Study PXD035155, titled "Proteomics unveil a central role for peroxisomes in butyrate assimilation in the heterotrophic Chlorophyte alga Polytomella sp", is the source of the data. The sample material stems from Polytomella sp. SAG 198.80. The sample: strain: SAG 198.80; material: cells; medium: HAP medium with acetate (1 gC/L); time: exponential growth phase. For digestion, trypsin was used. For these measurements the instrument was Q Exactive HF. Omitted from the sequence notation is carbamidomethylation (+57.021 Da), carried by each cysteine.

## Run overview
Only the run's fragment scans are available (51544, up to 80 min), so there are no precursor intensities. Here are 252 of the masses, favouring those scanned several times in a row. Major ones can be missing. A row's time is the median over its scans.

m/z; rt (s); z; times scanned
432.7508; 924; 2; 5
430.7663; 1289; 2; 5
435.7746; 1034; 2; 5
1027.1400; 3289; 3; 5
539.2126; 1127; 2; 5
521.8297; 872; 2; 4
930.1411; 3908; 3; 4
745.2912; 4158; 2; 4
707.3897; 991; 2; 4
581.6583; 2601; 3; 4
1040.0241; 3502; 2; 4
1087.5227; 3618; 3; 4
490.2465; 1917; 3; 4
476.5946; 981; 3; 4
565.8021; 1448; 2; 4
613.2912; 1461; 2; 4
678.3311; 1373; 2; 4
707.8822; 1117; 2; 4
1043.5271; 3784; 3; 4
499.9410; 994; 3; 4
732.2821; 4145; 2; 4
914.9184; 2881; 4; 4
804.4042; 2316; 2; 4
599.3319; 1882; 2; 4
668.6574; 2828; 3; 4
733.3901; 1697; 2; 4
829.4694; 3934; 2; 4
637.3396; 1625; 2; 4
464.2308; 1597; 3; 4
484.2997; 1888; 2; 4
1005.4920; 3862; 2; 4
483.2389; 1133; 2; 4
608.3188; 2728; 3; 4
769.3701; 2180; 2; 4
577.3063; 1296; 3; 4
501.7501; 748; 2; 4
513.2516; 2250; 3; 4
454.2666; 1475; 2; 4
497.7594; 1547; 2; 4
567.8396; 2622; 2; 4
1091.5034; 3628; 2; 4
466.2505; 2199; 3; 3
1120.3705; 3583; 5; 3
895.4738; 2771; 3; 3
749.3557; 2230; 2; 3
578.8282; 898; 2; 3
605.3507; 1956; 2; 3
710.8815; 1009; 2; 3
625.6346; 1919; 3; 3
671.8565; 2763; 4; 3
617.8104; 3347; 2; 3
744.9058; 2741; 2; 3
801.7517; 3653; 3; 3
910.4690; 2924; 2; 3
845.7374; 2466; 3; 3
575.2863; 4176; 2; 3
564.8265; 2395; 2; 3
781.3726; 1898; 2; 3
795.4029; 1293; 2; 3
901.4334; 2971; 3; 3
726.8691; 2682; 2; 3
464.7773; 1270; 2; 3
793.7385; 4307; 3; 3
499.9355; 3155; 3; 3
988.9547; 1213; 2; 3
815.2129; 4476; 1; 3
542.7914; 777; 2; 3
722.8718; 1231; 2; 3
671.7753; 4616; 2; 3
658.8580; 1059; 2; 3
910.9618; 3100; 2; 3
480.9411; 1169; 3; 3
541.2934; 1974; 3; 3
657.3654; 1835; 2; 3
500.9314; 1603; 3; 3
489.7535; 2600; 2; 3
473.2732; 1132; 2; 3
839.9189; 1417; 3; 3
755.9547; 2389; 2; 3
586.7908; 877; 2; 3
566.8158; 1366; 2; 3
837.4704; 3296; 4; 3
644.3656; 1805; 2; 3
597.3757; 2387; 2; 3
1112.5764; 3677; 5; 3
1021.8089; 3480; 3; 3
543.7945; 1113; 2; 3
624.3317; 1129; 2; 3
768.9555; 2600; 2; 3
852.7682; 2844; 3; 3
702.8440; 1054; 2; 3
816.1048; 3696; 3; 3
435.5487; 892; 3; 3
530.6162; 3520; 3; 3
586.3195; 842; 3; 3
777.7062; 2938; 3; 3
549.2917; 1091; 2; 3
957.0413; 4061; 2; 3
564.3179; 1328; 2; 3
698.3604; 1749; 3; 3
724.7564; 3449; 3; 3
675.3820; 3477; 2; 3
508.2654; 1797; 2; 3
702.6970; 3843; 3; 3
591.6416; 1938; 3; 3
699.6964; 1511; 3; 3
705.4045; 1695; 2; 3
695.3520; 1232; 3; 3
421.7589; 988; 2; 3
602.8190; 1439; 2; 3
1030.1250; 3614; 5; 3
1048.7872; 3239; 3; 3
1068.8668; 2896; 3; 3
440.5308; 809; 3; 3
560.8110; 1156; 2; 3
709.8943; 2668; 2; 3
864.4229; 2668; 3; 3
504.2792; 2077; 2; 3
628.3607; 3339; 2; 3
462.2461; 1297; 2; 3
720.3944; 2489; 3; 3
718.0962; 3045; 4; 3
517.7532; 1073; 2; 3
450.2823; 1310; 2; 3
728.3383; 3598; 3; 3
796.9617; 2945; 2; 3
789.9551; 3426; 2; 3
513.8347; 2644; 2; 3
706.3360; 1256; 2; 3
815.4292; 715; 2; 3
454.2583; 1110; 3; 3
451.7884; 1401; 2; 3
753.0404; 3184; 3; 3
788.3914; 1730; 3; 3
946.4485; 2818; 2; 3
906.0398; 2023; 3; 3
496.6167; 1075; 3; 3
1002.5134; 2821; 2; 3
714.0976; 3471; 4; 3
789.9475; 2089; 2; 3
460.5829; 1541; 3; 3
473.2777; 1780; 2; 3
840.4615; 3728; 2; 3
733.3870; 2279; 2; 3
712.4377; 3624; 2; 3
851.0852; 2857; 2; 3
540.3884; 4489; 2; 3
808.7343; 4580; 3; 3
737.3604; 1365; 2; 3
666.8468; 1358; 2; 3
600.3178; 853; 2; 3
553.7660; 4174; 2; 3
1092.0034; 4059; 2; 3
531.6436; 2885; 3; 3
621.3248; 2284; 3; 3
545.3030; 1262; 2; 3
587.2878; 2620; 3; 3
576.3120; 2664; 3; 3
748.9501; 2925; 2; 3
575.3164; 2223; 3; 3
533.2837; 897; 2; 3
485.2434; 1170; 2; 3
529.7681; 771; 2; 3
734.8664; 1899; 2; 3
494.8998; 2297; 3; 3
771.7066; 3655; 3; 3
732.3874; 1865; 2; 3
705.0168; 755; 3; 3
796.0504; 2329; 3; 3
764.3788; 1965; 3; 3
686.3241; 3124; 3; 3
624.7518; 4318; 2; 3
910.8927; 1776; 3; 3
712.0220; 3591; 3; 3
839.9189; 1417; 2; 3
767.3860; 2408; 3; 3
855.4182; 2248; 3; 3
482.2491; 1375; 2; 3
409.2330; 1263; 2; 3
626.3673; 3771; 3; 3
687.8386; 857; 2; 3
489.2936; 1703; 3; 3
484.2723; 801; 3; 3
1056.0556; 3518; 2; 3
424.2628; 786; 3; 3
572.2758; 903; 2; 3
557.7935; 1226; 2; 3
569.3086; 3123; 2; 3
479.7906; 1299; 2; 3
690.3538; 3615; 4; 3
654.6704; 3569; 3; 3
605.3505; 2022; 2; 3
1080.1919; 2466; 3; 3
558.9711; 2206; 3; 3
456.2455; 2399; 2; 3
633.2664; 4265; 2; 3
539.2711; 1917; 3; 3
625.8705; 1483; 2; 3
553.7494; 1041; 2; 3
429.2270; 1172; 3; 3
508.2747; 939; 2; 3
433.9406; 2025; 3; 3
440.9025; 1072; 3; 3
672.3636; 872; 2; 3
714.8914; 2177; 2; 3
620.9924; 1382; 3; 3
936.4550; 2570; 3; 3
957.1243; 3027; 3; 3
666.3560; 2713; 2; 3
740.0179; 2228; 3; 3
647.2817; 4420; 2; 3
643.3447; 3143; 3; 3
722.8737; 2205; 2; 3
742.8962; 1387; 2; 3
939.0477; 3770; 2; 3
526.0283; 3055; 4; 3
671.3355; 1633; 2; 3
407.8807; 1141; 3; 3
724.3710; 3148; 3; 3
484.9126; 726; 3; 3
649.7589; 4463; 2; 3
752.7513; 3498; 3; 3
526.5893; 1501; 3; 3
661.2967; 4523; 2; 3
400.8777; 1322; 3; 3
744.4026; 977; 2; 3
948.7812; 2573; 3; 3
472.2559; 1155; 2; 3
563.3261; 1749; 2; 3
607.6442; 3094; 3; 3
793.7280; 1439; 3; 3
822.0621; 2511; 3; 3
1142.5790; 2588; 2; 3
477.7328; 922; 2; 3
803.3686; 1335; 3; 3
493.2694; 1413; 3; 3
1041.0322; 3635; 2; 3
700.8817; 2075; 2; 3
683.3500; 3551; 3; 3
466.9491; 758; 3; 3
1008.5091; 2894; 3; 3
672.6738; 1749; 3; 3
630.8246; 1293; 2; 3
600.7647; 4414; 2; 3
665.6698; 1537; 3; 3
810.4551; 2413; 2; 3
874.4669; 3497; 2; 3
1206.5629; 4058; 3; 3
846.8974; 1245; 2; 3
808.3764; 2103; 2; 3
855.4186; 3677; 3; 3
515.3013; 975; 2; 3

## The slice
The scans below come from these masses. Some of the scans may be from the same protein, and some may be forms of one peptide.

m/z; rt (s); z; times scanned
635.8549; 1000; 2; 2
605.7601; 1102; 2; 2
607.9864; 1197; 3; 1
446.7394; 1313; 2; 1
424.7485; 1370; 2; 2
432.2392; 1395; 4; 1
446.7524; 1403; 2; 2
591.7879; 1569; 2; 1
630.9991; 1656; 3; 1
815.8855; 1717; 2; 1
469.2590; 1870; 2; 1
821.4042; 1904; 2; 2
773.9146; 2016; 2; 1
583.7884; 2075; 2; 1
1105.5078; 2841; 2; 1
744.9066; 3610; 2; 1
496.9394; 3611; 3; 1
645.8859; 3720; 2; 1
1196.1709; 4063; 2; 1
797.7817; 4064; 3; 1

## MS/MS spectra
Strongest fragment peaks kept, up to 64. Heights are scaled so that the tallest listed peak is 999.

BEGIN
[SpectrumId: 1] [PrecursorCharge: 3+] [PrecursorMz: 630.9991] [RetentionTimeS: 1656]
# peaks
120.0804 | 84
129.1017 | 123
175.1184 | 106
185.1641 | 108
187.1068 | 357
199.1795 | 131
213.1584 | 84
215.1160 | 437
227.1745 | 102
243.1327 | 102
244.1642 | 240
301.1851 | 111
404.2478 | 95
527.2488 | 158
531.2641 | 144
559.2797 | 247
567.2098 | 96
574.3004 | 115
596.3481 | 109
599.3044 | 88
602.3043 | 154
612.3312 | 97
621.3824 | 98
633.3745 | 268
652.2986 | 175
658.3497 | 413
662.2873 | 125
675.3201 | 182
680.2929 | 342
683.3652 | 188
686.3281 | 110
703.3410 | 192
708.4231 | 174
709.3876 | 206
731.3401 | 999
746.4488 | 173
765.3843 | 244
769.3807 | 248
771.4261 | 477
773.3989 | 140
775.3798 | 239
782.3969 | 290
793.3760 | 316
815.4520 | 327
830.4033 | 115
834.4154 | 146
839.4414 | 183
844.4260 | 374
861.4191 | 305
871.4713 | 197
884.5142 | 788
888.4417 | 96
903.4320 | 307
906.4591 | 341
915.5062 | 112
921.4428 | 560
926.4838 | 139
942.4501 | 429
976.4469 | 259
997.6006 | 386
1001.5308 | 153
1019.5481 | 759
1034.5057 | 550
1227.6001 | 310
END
Likeliest peptide: DVLEQDGHILIVNSNPK
Match probability: 99%
Protein: Uncharacterized protein (PPAR00522_LOCUS154, A0A7S0YD06, Polytomella parva)
Ion assignments:
m/z 884.5142: y8
m/z 771.4261: y7
m/z 658.3497: y6
m/z 997.6006: y9
m/z 187.1068: a2
m/z 782.3969: y14++
m/z 559.2797: y5
m/z 244.1642: y2
m/z 773.3989: y14-H2O++
m/z 129.1017: y1-H2O
m/z 596.3481: y11++

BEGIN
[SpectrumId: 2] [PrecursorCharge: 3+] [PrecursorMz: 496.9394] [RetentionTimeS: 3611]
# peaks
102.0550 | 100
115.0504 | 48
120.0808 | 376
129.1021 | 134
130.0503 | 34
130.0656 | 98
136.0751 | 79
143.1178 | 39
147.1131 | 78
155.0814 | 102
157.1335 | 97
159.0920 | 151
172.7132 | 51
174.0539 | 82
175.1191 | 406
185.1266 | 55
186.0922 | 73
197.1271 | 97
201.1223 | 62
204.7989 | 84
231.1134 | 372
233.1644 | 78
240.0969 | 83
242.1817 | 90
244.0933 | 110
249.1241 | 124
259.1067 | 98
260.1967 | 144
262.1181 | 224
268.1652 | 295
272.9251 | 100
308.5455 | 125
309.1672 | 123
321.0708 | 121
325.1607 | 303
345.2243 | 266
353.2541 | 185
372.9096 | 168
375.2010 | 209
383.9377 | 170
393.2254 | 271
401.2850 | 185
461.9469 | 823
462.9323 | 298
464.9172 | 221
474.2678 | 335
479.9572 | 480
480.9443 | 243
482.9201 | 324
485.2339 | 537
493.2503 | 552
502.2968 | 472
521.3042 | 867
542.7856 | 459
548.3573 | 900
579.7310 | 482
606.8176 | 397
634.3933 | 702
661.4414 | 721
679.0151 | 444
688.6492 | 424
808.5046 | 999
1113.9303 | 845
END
Likeliest peptide: GGEQLLEQIFNLK
Match probability: 99%
Protein: Uncharacterized protein (PPAR00522_LOCUS13086, A0A7S0YI99, Polytomella parva)
Ion assignments:
m/z 521.3042: y4
m/z 634.3933: y5
m/z 485.2339: b5
m/z 120.0808: F immonium
m/z 260.1967: y2
m/z 129.1021: y1-H2O
m/z 244.0933: b3
m/z 102.0550: E immonium
m/z 147.1131: y1
m/z 115.0504: b2

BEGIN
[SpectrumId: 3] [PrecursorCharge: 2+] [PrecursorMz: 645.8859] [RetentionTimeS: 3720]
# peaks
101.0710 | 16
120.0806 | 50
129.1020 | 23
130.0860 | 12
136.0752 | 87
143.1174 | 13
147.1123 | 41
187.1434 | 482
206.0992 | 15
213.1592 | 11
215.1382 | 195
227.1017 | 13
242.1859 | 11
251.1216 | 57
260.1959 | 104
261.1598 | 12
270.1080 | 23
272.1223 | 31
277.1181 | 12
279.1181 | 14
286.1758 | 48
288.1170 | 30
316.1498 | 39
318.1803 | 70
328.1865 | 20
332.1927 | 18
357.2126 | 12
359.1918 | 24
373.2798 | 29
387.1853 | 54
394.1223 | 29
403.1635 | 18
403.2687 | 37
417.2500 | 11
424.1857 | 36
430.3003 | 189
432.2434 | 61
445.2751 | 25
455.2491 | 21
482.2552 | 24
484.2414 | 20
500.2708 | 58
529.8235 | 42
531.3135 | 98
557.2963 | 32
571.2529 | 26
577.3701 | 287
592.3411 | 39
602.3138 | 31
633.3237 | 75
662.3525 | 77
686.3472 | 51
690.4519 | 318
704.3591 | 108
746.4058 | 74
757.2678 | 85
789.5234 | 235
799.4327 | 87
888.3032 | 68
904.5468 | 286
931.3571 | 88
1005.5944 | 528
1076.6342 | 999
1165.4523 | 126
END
Likeliest peptide: TLATDVLFGLIK
Match probability: 99%
Protein: RNA helicase (PPAR00522_LOCUS7690, A0A7S0UT96, Polytomella parva)
Ion assignments:
m/z 1076.6342: y10
m/z 1005.5944: y9
m/z 187.1434: a2
m/z 690.4519: y6
m/z 577.3701: y5
m/z 904.5468: y8
m/z 789.5234: y7
m/z 215.1382: b2
m/z 430.3003: y4
m/z 260.1959: y2
m/z 318.1803: int. LFG
m/z 387.1853: int. ATDV
m/z 120.0806: F immonium
m/z 286.1758: b3
m/z 147.1123: y1
m/z 316.1498: int. TDV
m/z 288.1170: int. ATD
m/z 373.2798: y3
m/z 270.1080: int. ATD-H2O
m/z 129.1020: y1-H2O
m/z 484.2414: b5-H2O
m/z 328.1865: int. DVL
m/z 130.0860: y1-NH3
m/z 261.1598: int. LF
m/z 417.2500: int. VLFG
m/z 242.1859: y2-H2O
m/z 213.1592: int. VL

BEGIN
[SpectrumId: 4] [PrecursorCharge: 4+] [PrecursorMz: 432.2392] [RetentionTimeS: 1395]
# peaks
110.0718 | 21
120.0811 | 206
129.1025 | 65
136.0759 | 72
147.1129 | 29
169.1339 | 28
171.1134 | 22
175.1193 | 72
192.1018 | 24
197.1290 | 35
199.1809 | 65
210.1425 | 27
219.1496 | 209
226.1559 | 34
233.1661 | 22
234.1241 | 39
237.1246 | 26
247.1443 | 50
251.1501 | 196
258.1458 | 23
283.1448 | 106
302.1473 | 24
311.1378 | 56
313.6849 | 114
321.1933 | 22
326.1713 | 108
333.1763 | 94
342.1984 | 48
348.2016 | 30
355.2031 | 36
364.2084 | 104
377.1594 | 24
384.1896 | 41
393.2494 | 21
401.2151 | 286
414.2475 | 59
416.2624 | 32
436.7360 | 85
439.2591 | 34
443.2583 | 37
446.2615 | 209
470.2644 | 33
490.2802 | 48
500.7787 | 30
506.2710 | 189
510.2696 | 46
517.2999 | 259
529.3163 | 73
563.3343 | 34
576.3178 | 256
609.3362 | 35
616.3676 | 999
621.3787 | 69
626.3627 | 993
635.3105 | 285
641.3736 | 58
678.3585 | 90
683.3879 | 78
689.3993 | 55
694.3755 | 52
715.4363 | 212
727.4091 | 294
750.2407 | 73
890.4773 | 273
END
Likeliest peptide: LHPVEIFYTPKPER
Match probability: 99%
Protein: RNA helicase (PPAR00522_LOCUS7690, A0A7S0UT96, Polytomella parva)
Ion assignments:
m/z 626.3627: y5
m/z 727.4091: y6
m/z 401.2151: y3
m/z 890.4773: y7
m/z 576.3178: b5
m/z 120.0811: F immonium
m/z 251.1501: b2
m/z 313.6849: y5++
m/z 326.1713: int. PVE
m/z 283.1448: int. FY-CO
m/z 364.2084: y6++
m/z 436.7360: y7-H2O++
m/z 529.3163: y4
m/z 175.1193: y1
m/z 136.0759: Y immonium
m/z 311.1378: int. FY
m/z 689.3993: b6
m/z 510.2696: y8-H2O++
m/z 384.1896: y3-NH3
m/z 355.2031: y6-H2O++
m/z 609.3362: y5-NH3
m/z 197.1290: int. PV
m/z 439.2591: int. PVEI
m/z 226.1559: int. PK
m/z 348.2016: b3
m/z 169.1339: int. PV-CO
m/z 110.0718: H immonium
Probable co-eluting peptide: FVVALGEK (2+), giving y1 147.1129, b2 247.1443, y3 333.1763, y4 446.2615, y5 517.2999, y6 616.3676, y7 715.4363

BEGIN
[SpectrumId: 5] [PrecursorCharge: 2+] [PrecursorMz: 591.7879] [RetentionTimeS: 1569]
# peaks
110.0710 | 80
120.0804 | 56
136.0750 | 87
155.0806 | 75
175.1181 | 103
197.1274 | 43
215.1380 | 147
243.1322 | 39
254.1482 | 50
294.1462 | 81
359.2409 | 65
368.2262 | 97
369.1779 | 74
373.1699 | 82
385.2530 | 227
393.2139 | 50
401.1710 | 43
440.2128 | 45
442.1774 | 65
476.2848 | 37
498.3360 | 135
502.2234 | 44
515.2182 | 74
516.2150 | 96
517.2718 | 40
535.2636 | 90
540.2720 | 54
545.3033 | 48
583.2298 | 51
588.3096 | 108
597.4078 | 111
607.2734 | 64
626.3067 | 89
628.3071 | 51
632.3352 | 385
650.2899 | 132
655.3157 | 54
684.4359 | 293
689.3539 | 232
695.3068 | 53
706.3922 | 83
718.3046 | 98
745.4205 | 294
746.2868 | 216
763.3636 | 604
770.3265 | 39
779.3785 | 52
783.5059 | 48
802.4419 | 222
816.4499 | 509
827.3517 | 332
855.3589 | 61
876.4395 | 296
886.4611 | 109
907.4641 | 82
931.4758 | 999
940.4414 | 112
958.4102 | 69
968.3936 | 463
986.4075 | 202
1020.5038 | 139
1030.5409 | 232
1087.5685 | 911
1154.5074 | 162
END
Likeliest peptide: EILGDDFVM(ox)K
Match probability: 90%
Protein: Thioredoxin domain-containing protein (PPAR00522_LOCUS5615, A0A7S0UU34, Polytomella parva)
Ion assignments:
m/z 827.3517: y7
m/z 876.4395: y8-CH4SO
m/z 215.1380: a2
m/z 940.4414: y8
m/z 294.1462: y2
m/z 120.0804: F immonium
m/z 540.2720: y4
m/z 655.3157: y5
m/z 393.2139: y3
m/z 243.1322: b2
m/z 770.3265: y6
m/z 476.2848: y4-CH4SO
Probable co-eluting peptide: ENDLNREDVSVIPIR (3+), giving y1 175.1181, y3 385.2530, y4 498.3360, y5 597.4078, y6 684.4359, y7 783.5059, b8 986.4075

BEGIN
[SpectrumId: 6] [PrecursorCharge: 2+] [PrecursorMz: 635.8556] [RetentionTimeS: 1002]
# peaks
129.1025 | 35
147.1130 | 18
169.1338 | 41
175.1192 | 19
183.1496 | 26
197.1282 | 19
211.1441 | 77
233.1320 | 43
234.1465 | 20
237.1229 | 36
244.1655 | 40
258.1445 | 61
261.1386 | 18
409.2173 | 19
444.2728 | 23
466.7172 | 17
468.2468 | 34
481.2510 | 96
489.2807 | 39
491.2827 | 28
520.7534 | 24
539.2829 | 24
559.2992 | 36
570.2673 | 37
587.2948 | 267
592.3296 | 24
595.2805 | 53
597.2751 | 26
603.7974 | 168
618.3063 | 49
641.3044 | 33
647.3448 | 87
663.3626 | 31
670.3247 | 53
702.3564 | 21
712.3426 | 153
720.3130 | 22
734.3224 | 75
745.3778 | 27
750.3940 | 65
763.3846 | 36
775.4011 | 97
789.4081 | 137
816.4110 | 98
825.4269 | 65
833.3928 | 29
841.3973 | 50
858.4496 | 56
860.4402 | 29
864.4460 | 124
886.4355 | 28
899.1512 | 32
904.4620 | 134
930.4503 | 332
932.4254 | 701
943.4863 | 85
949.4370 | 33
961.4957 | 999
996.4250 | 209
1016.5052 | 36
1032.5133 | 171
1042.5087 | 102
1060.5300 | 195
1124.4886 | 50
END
Likeliest peptide: LPVPNSATGSLSK
Match probability: 99%
Protein: Uncharacterized protein (PPAR00522_LOCUS154, A0A7S0YD06, Polytomella parva)
Ion assignments:
m/z 961.4957: y10
m/z 864.4460: y9
m/z 481.2510: y10++
m/z 943.4863: y10-H2O
m/z 211.1441: b2
m/z 750.3940: y8
m/z 258.1445: int. GSL
m/z 129.1025: y1-H2O
m/z 663.3626: y7
m/z 491.2827: y5
m/z 183.1496: a2
m/z 592.3296: y6
m/z 234.1465: y2
m/z 147.1130: y1

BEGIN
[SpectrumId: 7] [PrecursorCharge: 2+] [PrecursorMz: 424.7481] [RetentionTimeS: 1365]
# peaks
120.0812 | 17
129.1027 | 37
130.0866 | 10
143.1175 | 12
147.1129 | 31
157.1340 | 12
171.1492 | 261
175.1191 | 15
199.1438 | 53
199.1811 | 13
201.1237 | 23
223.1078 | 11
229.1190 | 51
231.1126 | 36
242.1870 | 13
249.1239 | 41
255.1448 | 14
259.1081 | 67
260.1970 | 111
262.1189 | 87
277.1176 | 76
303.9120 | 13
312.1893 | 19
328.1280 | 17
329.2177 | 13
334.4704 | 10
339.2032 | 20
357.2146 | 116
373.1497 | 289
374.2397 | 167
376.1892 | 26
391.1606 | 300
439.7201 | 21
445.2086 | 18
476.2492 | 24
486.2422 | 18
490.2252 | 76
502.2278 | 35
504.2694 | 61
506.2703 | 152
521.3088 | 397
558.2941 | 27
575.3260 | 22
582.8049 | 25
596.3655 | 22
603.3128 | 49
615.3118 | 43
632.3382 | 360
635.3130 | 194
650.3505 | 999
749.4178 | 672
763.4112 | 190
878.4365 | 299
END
Likeliest peptide: VVEFNLK
Match probability: 99%
Protein: Isopropylmalate dehydrogenase-like domain-containing protein (PPAR00522_LOCUS9329, A0A7S0V153, Polytomella parva)
Ion assignments:
m/z 650.3505: y5
m/z 749.4178: y6
m/z 521.3088: y4
m/z 632.3382: y5-H2O
m/z 391.1606: int. EFN
m/z 373.1497: int. EFN-H2O
m/z 171.1492: a2
m/z 374.2397: y3
m/z 357.2146: y3-NH3
m/z 260.1970: y2
m/z 262.1189: int. FN
m/z 277.1176: int. EF
m/z 259.1081: int. EF-H2O
m/z 199.1438: b2
m/z 229.1190: int. VE
m/z 249.1239: int. EF-CO
m/z 129.1027: y1-H2O
m/z 147.1129: y1
m/z 376.1892: int. VEF
m/z 201.1237: int. VE-CO
m/z 120.0812: F immonium
m/z 242.1870: y2-H2O
m/z 130.0866: y1-NH3

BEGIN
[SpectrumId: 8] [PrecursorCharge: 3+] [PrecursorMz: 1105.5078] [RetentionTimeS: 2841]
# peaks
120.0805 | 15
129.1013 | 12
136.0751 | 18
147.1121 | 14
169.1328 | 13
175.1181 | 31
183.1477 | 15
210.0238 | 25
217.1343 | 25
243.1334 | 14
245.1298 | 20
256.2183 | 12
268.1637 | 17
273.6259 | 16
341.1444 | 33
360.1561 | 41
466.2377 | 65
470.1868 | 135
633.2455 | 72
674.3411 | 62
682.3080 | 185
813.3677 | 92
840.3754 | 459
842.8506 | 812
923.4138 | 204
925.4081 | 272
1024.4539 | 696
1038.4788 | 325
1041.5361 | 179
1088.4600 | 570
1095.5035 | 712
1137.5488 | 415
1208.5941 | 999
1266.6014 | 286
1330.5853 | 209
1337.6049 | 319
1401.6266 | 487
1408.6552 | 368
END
Likeliest peptide: LMDIDAEHLGIPDQEYAAEITM(ox)SASEYQR with an M+2 precursor
Match probability: 85%
Protein: DNA sliding clamp PCNA (PPAR00522_LOCUS1929, A0A6U0TM54, Polytomella parva)
Ion assignments:
m/z 1208.5941: b11
m/z 1095.5035: b10
m/z 1088.4600: y9
m/z 1401.6266: y12
m/z 840.3754: y7
m/z 1137.5488: y10-CH4SO
m/z 1408.6552: y13-CH4SO
m/z 1038.4788: b9
m/z 925.4081: b8
m/z 1330.5853: y11
m/z 923.4138: y8-CH4SO
m/z 682.3080: y5
m/z 470.1868: int. PDQE
m/z 633.2455: int. PDQEY
m/z 466.2377: y3
m/z 360.1561: b3
m/z 341.1444: int. PDQ
m/z 175.1181: y1
m/z 217.1343: a2
m/z 245.1298: b2
m/z 136.0751: Y immonium
m/z 268.1637: int. GIP
m/z 243.1334: int. EI

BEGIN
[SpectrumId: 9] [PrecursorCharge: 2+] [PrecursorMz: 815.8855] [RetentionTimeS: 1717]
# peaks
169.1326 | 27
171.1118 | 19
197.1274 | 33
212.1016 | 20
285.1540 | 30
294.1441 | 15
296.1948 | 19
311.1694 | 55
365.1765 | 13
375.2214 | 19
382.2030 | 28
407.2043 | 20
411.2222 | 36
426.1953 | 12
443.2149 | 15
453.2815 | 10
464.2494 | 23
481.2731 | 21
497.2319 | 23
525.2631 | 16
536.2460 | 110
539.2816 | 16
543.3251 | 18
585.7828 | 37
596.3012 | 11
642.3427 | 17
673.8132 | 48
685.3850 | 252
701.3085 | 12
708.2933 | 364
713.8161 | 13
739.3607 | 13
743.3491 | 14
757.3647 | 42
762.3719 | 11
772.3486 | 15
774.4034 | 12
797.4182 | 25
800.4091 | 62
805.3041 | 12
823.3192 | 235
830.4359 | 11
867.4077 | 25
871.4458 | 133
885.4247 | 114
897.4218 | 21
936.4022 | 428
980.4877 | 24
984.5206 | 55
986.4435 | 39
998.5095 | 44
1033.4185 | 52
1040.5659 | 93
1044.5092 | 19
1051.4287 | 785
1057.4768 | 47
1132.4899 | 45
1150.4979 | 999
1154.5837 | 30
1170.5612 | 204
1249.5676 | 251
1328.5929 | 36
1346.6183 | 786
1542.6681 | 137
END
Likeliest peptide: VANPVVDLDGDEMTR
Match probability: 99%
Protein: Isopropylmalate dehydrogenase-like domain-containing protein (PPAR00522_LOCUS9329, A0A7S0V153, Polytomella parva)
Ion assignments:
m/z 1150.4979: y10
m/z 1346.6183: y12
m/z 1051.4287: y9
m/z 936.4022: y8
m/z 708.2933: y6
m/z 1249.5676: y11
m/z 823.3192: y7
m/z 536.2460: y4
m/z 311.1694: int. NPV
m/z 1033.4185: y9-H2O
m/z 673.8132: y12++
m/z 1132.4899: y10-H2O
m/z 411.2222: int. PVVD
m/z 197.1274: int. PV
m/z 285.1540: b3
m/z 382.2030: b4
m/z 169.1326: int. PV-CO
m/z 464.2494: b5-NH3
m/z 481.2731: b5
m/z 212.1016: int. NP
m/z 407.2043: y3
m/z 296.1948: int. PVV
m/z 171.1118: b2
m/z 365.1765: b4-NH3
m/z 805.3041: y7-H2O
m/z 453.2815: a5

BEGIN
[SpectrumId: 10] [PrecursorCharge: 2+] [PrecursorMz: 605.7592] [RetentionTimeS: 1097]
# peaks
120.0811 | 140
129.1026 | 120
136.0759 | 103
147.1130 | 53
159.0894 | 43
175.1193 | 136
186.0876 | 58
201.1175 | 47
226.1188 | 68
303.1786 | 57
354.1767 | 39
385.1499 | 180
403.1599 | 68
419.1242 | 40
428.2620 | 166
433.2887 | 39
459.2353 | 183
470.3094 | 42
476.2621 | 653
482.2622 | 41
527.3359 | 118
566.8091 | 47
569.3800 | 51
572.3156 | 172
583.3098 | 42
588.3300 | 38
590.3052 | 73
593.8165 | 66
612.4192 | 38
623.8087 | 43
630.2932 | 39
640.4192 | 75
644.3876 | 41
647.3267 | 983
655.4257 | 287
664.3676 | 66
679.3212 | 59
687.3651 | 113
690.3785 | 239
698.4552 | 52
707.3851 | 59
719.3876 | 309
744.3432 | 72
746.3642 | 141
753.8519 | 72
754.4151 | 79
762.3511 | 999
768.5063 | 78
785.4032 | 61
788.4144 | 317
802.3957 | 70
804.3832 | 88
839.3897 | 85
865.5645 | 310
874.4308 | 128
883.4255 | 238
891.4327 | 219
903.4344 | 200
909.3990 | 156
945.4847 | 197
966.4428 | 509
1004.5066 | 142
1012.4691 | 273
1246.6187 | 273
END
Likeliest peptide: EDGFDGNPGFR
Match probability: 99%
Protein: DNA sliding clamp PCNA (PPAR00522_LOCUS1929, A0A6U0TM54, Polytomella parva)
Ion assignments:
m/z 762.3511: y7
m/z 647.3267: y6
m/z 476.2621: y4
m/z 966.4428: y9
m/z 459.2353: y4-NH3
m/z 120.0811: F immonium
m/z 175.1193: y1
m/z 590.3052: y5
m/z 744.3432: y7-H2O

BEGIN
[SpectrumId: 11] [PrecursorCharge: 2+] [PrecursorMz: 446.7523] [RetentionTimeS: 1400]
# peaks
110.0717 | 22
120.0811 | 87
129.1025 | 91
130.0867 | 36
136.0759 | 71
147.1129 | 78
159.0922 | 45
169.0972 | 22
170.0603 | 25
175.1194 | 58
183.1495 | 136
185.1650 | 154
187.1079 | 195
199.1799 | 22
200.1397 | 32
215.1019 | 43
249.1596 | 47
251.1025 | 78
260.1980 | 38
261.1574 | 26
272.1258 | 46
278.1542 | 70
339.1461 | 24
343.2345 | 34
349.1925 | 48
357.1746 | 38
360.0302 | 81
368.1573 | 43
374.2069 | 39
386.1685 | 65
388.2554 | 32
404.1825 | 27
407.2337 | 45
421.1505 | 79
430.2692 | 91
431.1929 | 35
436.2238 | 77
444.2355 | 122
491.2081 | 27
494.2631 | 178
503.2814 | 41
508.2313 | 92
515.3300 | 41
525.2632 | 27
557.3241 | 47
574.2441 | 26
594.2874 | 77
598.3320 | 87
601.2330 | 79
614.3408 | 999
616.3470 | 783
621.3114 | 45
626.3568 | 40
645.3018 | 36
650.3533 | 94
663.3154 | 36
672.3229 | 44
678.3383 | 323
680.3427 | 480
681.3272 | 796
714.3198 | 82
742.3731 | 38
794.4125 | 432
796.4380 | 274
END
Likeliest peptide: VIWSM(ox)IK
Match probability: 90%
Protein: Isopropylmalate dehydrogenase-like domain-containing protein (PPAR00522_LOCUS9329, A0A7S0V153, Polytomella parva)
Ion assignments:
m/z 616.3470: y5-CH4SO
m/z 680.3427: y5
m/z 494.2631: y4
m/z 185.1650: a2
m/z 129.1025: y1-H2O
m/z 430.2692: y4-CH4SO
m/z 147.1129: y1
m/z 407.2337: y3
m/z 159.0922: W immonium
m/z 260.1980: y2
m/z 130.0867: y1-NH3
m/z 663.3154: y5-NH3
m/z 343.2345: y3-CH4SO

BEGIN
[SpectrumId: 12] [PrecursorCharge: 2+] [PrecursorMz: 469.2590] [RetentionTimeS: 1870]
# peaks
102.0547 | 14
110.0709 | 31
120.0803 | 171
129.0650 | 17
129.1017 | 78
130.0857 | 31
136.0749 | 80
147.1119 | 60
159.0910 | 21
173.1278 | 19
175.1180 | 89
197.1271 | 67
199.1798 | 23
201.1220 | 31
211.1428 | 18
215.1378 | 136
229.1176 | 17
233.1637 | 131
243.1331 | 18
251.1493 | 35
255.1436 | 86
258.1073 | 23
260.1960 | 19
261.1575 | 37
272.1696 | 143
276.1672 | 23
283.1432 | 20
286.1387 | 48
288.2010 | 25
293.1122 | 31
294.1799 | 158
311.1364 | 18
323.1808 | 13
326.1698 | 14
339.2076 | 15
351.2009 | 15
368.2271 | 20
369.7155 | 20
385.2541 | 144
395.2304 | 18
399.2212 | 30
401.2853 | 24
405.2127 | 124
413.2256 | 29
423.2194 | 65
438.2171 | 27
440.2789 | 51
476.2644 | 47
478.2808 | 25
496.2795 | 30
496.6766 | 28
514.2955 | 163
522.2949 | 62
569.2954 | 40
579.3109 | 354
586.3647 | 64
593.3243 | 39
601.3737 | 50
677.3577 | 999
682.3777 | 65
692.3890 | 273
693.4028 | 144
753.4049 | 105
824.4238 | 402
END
Likeliest peptide: LFYELPR
Match probability: 99%
Protein: thiamine diphosphokinase (PPAR00522_LOCUS13791, A0A7S0YIY0, Polytomella parva)
Ion assignments:
m/z 677.3577: y5
m/z 824.4238: y6
m/z 120.0803: F immonium
m/z 514.2955: y4
m/z 385.2541: y3
m/z 272.1696: y2
m/z 215.1378: int. EL-CO
m/z 233.1637: a2
m/z 175.1180: y1
m/z 255.1436: y2-NH3
m/z 136.0749: Y immonium
m/z 261.1575: b2
m/z 293.1122: int. YE
m/z 496.2795: y4-H2O
m/z 283.1432: int. FY-CO
m/z 368.2271: y3-NH3
m/z 311.1364: int. FY
m/z 211.1428: int. LP
m/z 243.1331: int. EL
m/z 102.0547: E immonium

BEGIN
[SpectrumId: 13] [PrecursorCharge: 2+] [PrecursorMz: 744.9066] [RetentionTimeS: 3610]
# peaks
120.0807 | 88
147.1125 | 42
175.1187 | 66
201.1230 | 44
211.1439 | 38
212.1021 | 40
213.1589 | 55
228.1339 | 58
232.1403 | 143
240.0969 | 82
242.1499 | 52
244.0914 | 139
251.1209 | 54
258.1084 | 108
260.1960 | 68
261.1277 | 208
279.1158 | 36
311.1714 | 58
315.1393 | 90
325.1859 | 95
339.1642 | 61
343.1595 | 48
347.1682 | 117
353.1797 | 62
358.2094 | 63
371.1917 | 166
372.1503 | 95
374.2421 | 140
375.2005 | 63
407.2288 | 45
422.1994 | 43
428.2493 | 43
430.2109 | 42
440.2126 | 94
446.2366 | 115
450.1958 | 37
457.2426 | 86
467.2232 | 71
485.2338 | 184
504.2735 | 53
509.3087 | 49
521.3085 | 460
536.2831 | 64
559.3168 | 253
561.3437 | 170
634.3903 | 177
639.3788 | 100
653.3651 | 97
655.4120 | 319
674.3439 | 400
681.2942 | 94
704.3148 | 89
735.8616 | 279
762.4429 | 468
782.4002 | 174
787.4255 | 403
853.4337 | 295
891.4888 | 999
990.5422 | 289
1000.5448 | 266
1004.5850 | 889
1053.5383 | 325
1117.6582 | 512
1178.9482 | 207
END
The same neutral mass as scan 2, at another charge and at about the same time. The peaks in common include that scan's b3, b5, y1, y2, y4 and y5.
Likeliest peptide: GGEQLLEQIFNLK
Match probability: 99%
Protein: Uncharacterized protein (PPAR00522_LOCUS13086, A0A7S0YI99, Polytomella parva)
Ion assignments:
m/z 891.4888: y7
m/z 1004.5850: y8
m/z 1117.6582: y9
m/z 762.4429: y6
m/z 521.3085: y4
m/z 485.2338: b5
m/z 634.3903: y5
m/z 371.1917: int. EQL
m/z 374.2421: y3
m/z 244.0914: b3
m/z 258.1084: int. EQ
m/z 372.1503: b4
m/z 120.0807: F immonium
m/z 457.2426: a5
m/z 240.0969: int. EQ-H2O
m/z 467.2232: b5-H2O
m/z 260.1960: y2
m/z 375.2005: int. IFN
m/z 353.1797: int. EQL-H2O
m/z 228.1339: int. NL
m/z 242.1499: int. QL
m/z 147.1125: y1

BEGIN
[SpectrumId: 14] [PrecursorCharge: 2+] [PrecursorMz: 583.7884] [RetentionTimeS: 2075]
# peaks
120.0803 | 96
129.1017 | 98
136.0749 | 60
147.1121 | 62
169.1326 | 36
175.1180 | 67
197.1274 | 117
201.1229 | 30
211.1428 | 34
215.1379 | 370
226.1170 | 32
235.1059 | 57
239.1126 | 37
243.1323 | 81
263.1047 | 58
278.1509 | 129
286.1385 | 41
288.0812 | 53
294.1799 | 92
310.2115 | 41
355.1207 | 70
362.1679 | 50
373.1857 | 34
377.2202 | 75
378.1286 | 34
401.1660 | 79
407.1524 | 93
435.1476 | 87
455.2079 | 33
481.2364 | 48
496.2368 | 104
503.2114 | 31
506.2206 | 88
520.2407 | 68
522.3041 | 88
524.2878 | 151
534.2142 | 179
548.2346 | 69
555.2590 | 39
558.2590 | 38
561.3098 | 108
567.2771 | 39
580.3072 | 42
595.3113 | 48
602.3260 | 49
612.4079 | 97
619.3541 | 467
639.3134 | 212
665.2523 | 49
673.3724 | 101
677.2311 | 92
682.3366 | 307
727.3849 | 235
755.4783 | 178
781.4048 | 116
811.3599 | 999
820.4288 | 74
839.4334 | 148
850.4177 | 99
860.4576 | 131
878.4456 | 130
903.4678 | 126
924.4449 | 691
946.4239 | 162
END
Relative to scan 5, the neutral mass is about 16.00 Da lighter. The peaks in common include scan 5's b2. Shifted by that mass: scan 5's y2 to 278.1509, y3 to 377.2202, y5 to 639.3134, y7 to 811.3599, y8 to 924.4449.
Likeliest peptide: EILGDDFVMK
Match probability: 99%
Protein: Thioredoxin domain-containing protein (PPAR00522_LOCUS5615, A0A7S0UU34, Polytomella parva)
Ion assignments:
m/z 811.3599: y7
m/z 924.4449: y8
m/z 215.1379: a2
m/z 639.3134: y5
m/z 524.2878: y4
m/z 278.1509: y2
m/z 129.1017: y1-H2O
m/z 120.0803: F immonium
m/z 435.1476: int. GDDF
m/z 243.1323: b2
m/z 401.1660: int. LGDD
m/z 377.2202: y3
m/z 147.1121: y1
m/z 288.0812: int. GDD
m/z 362.1679: int. DFV
m/z 286.1385: int. LGD
m/z 378.1286: int. DDF

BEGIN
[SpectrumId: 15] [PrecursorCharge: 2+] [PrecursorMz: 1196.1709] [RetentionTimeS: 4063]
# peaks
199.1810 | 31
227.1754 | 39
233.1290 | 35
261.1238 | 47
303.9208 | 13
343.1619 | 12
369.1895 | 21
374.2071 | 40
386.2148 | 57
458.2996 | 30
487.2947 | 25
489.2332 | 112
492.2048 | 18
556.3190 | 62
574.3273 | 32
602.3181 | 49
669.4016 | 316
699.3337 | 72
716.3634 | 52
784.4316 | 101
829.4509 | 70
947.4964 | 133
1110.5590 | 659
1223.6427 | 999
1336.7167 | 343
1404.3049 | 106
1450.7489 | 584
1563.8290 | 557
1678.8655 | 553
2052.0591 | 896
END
Likeliest peptide: LILPYLDLNILYYDLGLPNR
Match probability: 99%
Protein: Isopropylmalate dehydrogenase-like domain-containing protein (PPAR00522_LOCUS9329, A0A7S0V153, Polytomella parva)
Ion assignments:
m/z 1223.6427: y10
m/z 2052.0591: y17
m/z 1110.5590: y9
m/z 1450.7489: y12
m/z 1563.8290: y13
m/z 1678.8655: y14
m/z 1336.7167: y11
m/z 669.4016: y6
m/z 947.4964: y8
m/z 489.2332: int. PYLD
m/z 784.4316: y7
m/z 556.3190: y5
m/z 386.2148: y3
m/z 716.3634: int. PYLDLN
m/z 602.3181: int. PYLDL
m/z 261.1238: int. PY
m/z 374.2071: int. LPY
m/z 227.1754: b2
m/z 233.1290: int. PY-CO
m/z 199.1810: a2
m/z 369.1895: y3-NH3
m/z 343.1619: int. DLN

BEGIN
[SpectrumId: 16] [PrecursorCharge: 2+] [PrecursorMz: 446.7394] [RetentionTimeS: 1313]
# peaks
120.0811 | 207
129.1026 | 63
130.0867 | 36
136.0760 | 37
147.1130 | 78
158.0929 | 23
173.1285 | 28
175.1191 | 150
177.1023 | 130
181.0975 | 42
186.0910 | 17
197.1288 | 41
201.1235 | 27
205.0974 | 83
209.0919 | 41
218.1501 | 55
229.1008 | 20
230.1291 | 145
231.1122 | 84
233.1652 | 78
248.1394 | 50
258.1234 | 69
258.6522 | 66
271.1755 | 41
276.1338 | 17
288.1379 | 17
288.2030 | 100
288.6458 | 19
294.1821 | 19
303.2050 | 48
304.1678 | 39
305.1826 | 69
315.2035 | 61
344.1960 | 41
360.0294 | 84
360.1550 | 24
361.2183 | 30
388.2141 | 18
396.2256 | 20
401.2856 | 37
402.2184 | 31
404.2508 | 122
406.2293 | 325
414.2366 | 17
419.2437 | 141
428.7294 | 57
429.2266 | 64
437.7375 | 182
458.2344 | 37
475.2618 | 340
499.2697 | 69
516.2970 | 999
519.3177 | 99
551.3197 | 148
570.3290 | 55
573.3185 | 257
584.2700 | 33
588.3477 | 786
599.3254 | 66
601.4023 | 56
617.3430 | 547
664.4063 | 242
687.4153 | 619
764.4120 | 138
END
Likeliest peptide: QFTPMLR
Match probability: 99%
Protein: Thioredoxin domain-containing protein (PPAR00522_LOCUS5615, A0A7S0UU34, Polytomella parva)
Ion assignments:
m/z 516.2970: y4
m/z 617.3430: y5
m/z 120.0811: F immonium
m/z 437.7375: precursor-H2O++
m/z 175.1191: y1
m/z 419.2437: y3
m/z 764.4120: y6
m/z 288.2030: y2
m/z 499.2697: y4-NH3
m/z 258.1234: b2-H2O
m/z 258.6522: y4++
m/z 248.1394: a2
m/z 271.1755: y2-NH3
m/z 402.2184: y3-NH3
m/z 360.1550: b3-NH3
m/z 158.0929: y1-NH3
m/z 276.1338: b2

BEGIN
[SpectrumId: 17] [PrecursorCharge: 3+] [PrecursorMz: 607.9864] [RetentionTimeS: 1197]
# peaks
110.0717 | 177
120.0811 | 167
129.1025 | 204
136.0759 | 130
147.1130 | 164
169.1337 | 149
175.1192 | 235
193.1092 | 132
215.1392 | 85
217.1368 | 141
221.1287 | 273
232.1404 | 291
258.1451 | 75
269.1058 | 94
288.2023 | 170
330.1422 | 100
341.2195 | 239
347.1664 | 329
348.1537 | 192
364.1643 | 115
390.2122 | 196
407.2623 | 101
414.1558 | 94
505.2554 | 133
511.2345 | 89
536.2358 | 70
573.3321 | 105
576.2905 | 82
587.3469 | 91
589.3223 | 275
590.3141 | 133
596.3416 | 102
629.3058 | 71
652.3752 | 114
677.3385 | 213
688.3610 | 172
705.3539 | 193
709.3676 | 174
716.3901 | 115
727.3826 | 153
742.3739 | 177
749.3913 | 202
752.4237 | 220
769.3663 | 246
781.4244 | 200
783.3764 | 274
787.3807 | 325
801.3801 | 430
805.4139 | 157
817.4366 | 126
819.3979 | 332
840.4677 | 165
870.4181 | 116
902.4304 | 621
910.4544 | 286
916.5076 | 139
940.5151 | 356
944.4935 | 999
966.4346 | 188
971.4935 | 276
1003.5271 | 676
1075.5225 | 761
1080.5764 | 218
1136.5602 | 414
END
Likeliest peptide: none found

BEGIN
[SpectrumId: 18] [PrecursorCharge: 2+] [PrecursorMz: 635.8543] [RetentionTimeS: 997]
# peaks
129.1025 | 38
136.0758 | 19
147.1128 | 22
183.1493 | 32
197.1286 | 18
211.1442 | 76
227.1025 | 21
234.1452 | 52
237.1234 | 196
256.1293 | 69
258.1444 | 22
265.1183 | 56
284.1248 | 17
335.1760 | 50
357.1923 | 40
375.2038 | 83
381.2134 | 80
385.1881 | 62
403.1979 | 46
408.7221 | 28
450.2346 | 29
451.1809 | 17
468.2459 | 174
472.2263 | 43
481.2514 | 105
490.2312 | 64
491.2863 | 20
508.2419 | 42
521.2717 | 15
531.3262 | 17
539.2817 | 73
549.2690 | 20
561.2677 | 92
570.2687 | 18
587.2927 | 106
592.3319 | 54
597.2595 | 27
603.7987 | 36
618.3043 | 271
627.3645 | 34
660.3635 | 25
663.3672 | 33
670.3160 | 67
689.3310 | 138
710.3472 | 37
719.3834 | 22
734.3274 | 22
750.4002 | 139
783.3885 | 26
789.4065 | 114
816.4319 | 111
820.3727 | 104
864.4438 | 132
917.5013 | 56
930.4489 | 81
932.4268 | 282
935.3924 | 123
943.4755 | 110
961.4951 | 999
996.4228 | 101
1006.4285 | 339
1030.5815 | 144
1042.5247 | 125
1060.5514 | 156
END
The same precursor as scan 6 and at about the same time. Recurring here: that scan's y2, y5, y6, y7, y8, y9, y10 and y10++.
Likeliest peptide: LPVPNSATGSLSK
Match probability: 99%
Protein: Uncharacterized protein (PPAR00522_LOCUS154, A0A7S0YD06, Polytomella parva)
Ion assignments:
m/z 961.4951: y10
m/z 750.4002: y8
m/z 864.4438: y9
m/z 481.2514: y10++
m/z 211.1442: b2
m/z 592.3319: y6
m/z 234.1452: y2
m/z 129.1025: y1-H2O
m/z 663.3672: y7
m/z 183.1493: a2
m/z 258.1444: int. GSL
m/z 147.1128: y1
m/z 491.2863: y5
Probable co-eluting peptide: TYADMAGPEMGK (2+), giving b2 265.1183, y3 335.1760, b4 451.1809, y5 561.2677, y7 689.3310, y8 820.3727, y9 935.3924, y10 1006.4285

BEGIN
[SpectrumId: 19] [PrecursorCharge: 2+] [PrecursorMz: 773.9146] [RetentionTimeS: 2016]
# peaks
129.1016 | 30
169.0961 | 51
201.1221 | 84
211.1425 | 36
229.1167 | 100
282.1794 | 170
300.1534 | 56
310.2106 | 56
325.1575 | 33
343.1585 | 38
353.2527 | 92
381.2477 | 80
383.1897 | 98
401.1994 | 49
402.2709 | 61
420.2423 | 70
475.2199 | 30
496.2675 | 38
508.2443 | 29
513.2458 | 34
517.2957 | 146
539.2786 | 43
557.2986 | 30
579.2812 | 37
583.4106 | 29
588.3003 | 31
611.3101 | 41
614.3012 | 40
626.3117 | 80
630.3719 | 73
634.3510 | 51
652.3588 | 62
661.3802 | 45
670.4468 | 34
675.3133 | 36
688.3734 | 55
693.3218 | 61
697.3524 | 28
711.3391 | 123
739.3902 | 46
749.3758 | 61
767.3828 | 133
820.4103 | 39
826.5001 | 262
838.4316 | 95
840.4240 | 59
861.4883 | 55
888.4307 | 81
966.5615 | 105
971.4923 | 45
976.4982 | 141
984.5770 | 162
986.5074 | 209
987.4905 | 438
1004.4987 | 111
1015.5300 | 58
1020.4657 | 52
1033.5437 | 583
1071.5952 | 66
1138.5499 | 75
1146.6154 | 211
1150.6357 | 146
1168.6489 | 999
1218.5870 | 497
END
Likeliest peptide: DLATIGDTVQITATK
Match probability: 99%
Protein: DNA sliding clamp PCNA (PPAR00522_LOCUS1929, A0A6U0TM54, Polytomella parva)
Ion assignments:
m/z 1033.5437: y10
m/z 1146.6154: y11
m/z 229.1167: b2
m/z 383.1897: b4-H2O
m/z 201.1221: a2
m/z 420.2423: y4
m/z 1015.5300: y10-H2O
m/z 300.1534: b3
m/z 861.4883: y8
m/z 401.1994: b4
m/z 661.3802: y6
m/z 496.2675: b5-H2O
m/z 129.1016: y1-H2O

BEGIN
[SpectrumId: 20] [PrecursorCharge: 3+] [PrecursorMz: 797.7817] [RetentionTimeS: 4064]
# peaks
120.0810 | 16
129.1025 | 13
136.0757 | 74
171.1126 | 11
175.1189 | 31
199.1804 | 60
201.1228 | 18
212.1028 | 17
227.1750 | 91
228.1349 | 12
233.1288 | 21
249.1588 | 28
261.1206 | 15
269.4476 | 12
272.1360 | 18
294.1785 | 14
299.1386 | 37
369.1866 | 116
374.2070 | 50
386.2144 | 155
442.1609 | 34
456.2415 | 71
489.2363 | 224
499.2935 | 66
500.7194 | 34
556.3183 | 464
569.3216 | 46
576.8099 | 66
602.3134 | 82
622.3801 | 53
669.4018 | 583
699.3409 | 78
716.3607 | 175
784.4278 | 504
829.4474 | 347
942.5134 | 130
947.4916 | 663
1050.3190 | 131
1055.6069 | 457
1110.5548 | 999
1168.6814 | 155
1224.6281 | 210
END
The same neutral mass as scan 15, in a different charge state and at about the same time. Recurring here: scan 15's b2, y3, y5, y6, y7, y8 and y9.
Likeliest peptide: LILPYLDLNILYYDLGLPNR
Match probability: 99%
Protein: Isopropylmalate dehydrogenase-like domain-containing protein (PPAR00522_LOCUS9329, A0A7S0V153, Polytomella parva)
Ion assignments:
m/z 1110.5548: y9
m/z 947.4916: y8
m/z 669.4018: y6
m/z 784.4278: y7
m/z 556.3183: y5
m/z 1055.6069: b9
m/z 489.2363: int. PYLD
m/z 716.3607: int. PYLDLN
m/z 1168.6814: b10
m/z 386.2144: y3
m/z 369.1866: y3-NH3
m/z 227.1750: b2
m/z 602.3134: int. PYLDL
m/z 136.0757: Y immonium
m/z 456.2415: int. LDLN
m/z 499.2935: y4
m/z 199.1804: a2
m/z 374.2070: int. LPY
m/z 442.1609: int. YYD
m/z 175.1189: y1
m/z 233.1288: int. PY-CO
m/z 272.1360: y2-NH3
m/z 212.1028: int. PN
m/z 261.1206: int. PY
m/z 228.1349: int. LN
m/z 171.1126: int. LG

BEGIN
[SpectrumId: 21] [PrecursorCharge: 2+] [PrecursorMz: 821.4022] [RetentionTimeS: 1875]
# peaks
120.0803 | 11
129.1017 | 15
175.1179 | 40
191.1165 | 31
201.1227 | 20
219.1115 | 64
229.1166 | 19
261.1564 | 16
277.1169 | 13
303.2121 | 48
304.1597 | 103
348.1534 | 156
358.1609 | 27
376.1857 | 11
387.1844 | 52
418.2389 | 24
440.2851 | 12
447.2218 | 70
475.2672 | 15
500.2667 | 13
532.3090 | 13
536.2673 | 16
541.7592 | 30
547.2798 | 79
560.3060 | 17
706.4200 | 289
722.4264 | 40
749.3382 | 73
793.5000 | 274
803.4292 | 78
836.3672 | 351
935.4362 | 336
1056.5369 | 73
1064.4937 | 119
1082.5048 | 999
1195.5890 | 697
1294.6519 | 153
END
Likeliest peptide: AFEVIFVSSDKDER
Match probability: 99%
Protein: Thioredoxin domain-containing protein (PPAR00522_LOCUS5615, A0A7S0UU34, Polytomella parva)
Ion assignments:
m/z 1082.5048: y9
m/z 1195.5890: y10
m/z 836.3672: y7
m/z 935.4362: y8
m/z 348.1534: b3
m/z 1294.6519: y11
m/z 1064.4937: y9-H2O
m/z 304.1597: y2
m/z 547.2798: y4
m/z 749.3382: y6
m/z 447.2218: b4
m/z 219.1115: b2
m/z 175.1179: y1
m/z 191.1165: a2
m/z 541.7592: y9++
m/z 201.1227: int. EV-CO
m/z 229.1166: int. EV
m/z 560.3060: b5
m/z 261.1564: int. IF
m/z 532.3090: a5
m/z 277.1169: int. FE
m/z 120.0803: F immonium
m/z 376.1857: int. FEV

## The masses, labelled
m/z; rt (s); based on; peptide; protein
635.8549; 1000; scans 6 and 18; LPVPNSATGSLSK; Uncharacterized protein (A0A7S0YD06)
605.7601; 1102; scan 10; EDGFDGNPGFR; DNA sliding clamp PCNA (A0A6U0TM54)
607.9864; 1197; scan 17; unknown; -
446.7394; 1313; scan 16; QFTPMLR; Thioredoxin domain-containing protein (A0A7S0UU34)
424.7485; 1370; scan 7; VVEFNLK; Isopropylmalate dehydrogenase-like domain-containing protein (A0A7S0V153)
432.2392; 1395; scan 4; LHPVEIFYTPKPER; RNA helicase (A0A7S0UT96)
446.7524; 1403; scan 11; VIWSM(ox)IK; Isopropylmalate dehydrogenase-like domain-containing protein (A0A7S0V153)
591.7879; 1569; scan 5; EILGDDFVM(ox)K; Thioredoxin domain-containing protein (A0A7S0UU34)
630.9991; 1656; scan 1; DVLEQDGHILIVNSNPK; Uncharacterized protein (A0A7S0YD06)
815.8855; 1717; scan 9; VANPVVDLDGDEMTR; Isopropylmalate dehydrogenase-like domain-containing protein (A0A7S0V153)
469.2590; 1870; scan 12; LFYELPR; thiamine diphosphokinase (A0A7S0YIY0)
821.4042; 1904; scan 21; AFEVIFVSSDKDER; Thioredoxin domain-containing protein (A0A7S0UU34)
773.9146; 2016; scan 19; DLATIGDTVQITATK; DNA sliding clamp PCNA (A0A6U0TM54)
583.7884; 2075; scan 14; EILGDDFVMK; Thioredoxin domain-containing protein (A0A7S0UU34)
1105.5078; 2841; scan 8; LMDIDAEHLGIPDQEYAAEITM(ox)SASEYQR with an M+2 precursor; DNA sliding clamp PCNA (A0A6U0TM54)
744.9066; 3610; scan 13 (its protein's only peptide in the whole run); GGEQLLEQIFNLK; Uncharacterized protein (A0A7S0YI99) (rests on one peptide)
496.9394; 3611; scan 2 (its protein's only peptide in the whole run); GGEQLLEQIFNLK; Uncharacterized protein (A0A7S0YI99) (rests on one peptide)
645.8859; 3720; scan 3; TLATDVLFGLIK; RNA helicase (A0A7S0UT96)
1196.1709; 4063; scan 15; LILPYLDLNILYYDLGLPNR; Isopropylmalate dehydrogenase-like domain-containing protein (A0A7S0V153)
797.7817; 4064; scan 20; LILPYLDLNILYYDLGLPNR; Isopropylmalate dehydrogenase-like domain-containing protein (A0A7S0V153)

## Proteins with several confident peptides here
- Scans 1, 6 and 18: 2 peptides of Uncharacterized protein (PPAR00522_LOCUS154, A0A7S0YD06, Polytomella parva). These scans cover residues 126-142 and 256-268 of its 338 residues.
- Scans 3 and 4: 2 peptides of RNA helicase (PPAR00522_LOCUS7690, A0A7S0UT96, Polytomella parva). These scans cover residues 168-179 and 218-231 of its 701 residues.
- Scans 5, 14, 16 and 21: 3 peptides of Thioredoxin domain-containing protein (PPAR00522_LOCUS5615, A0A7S0UU34, Polytomella parva). These scans cover residues 12-21, 54-60 and 72-85 of its 198 residues.
- Scans 7, 9, 11, 15 and 20: 4 peptides of Isopropylmalate dehydrogenase-like domain-containing protein (PPAR00522_LOCUS9329, A0A7S0V153, Polytomella parva). These scans cover residues 30-51, 54-73 and 107-113 of its 133 residues.
- Scans 8, 10 and 19: 3 peptides of DNA sliding clamp PCNA (PPAR00522_LOCUS1929, A0A6U0TM54, Polytomella parva). These scans cover residues 54-64, 121-149 and 153-167 of its 272 residues.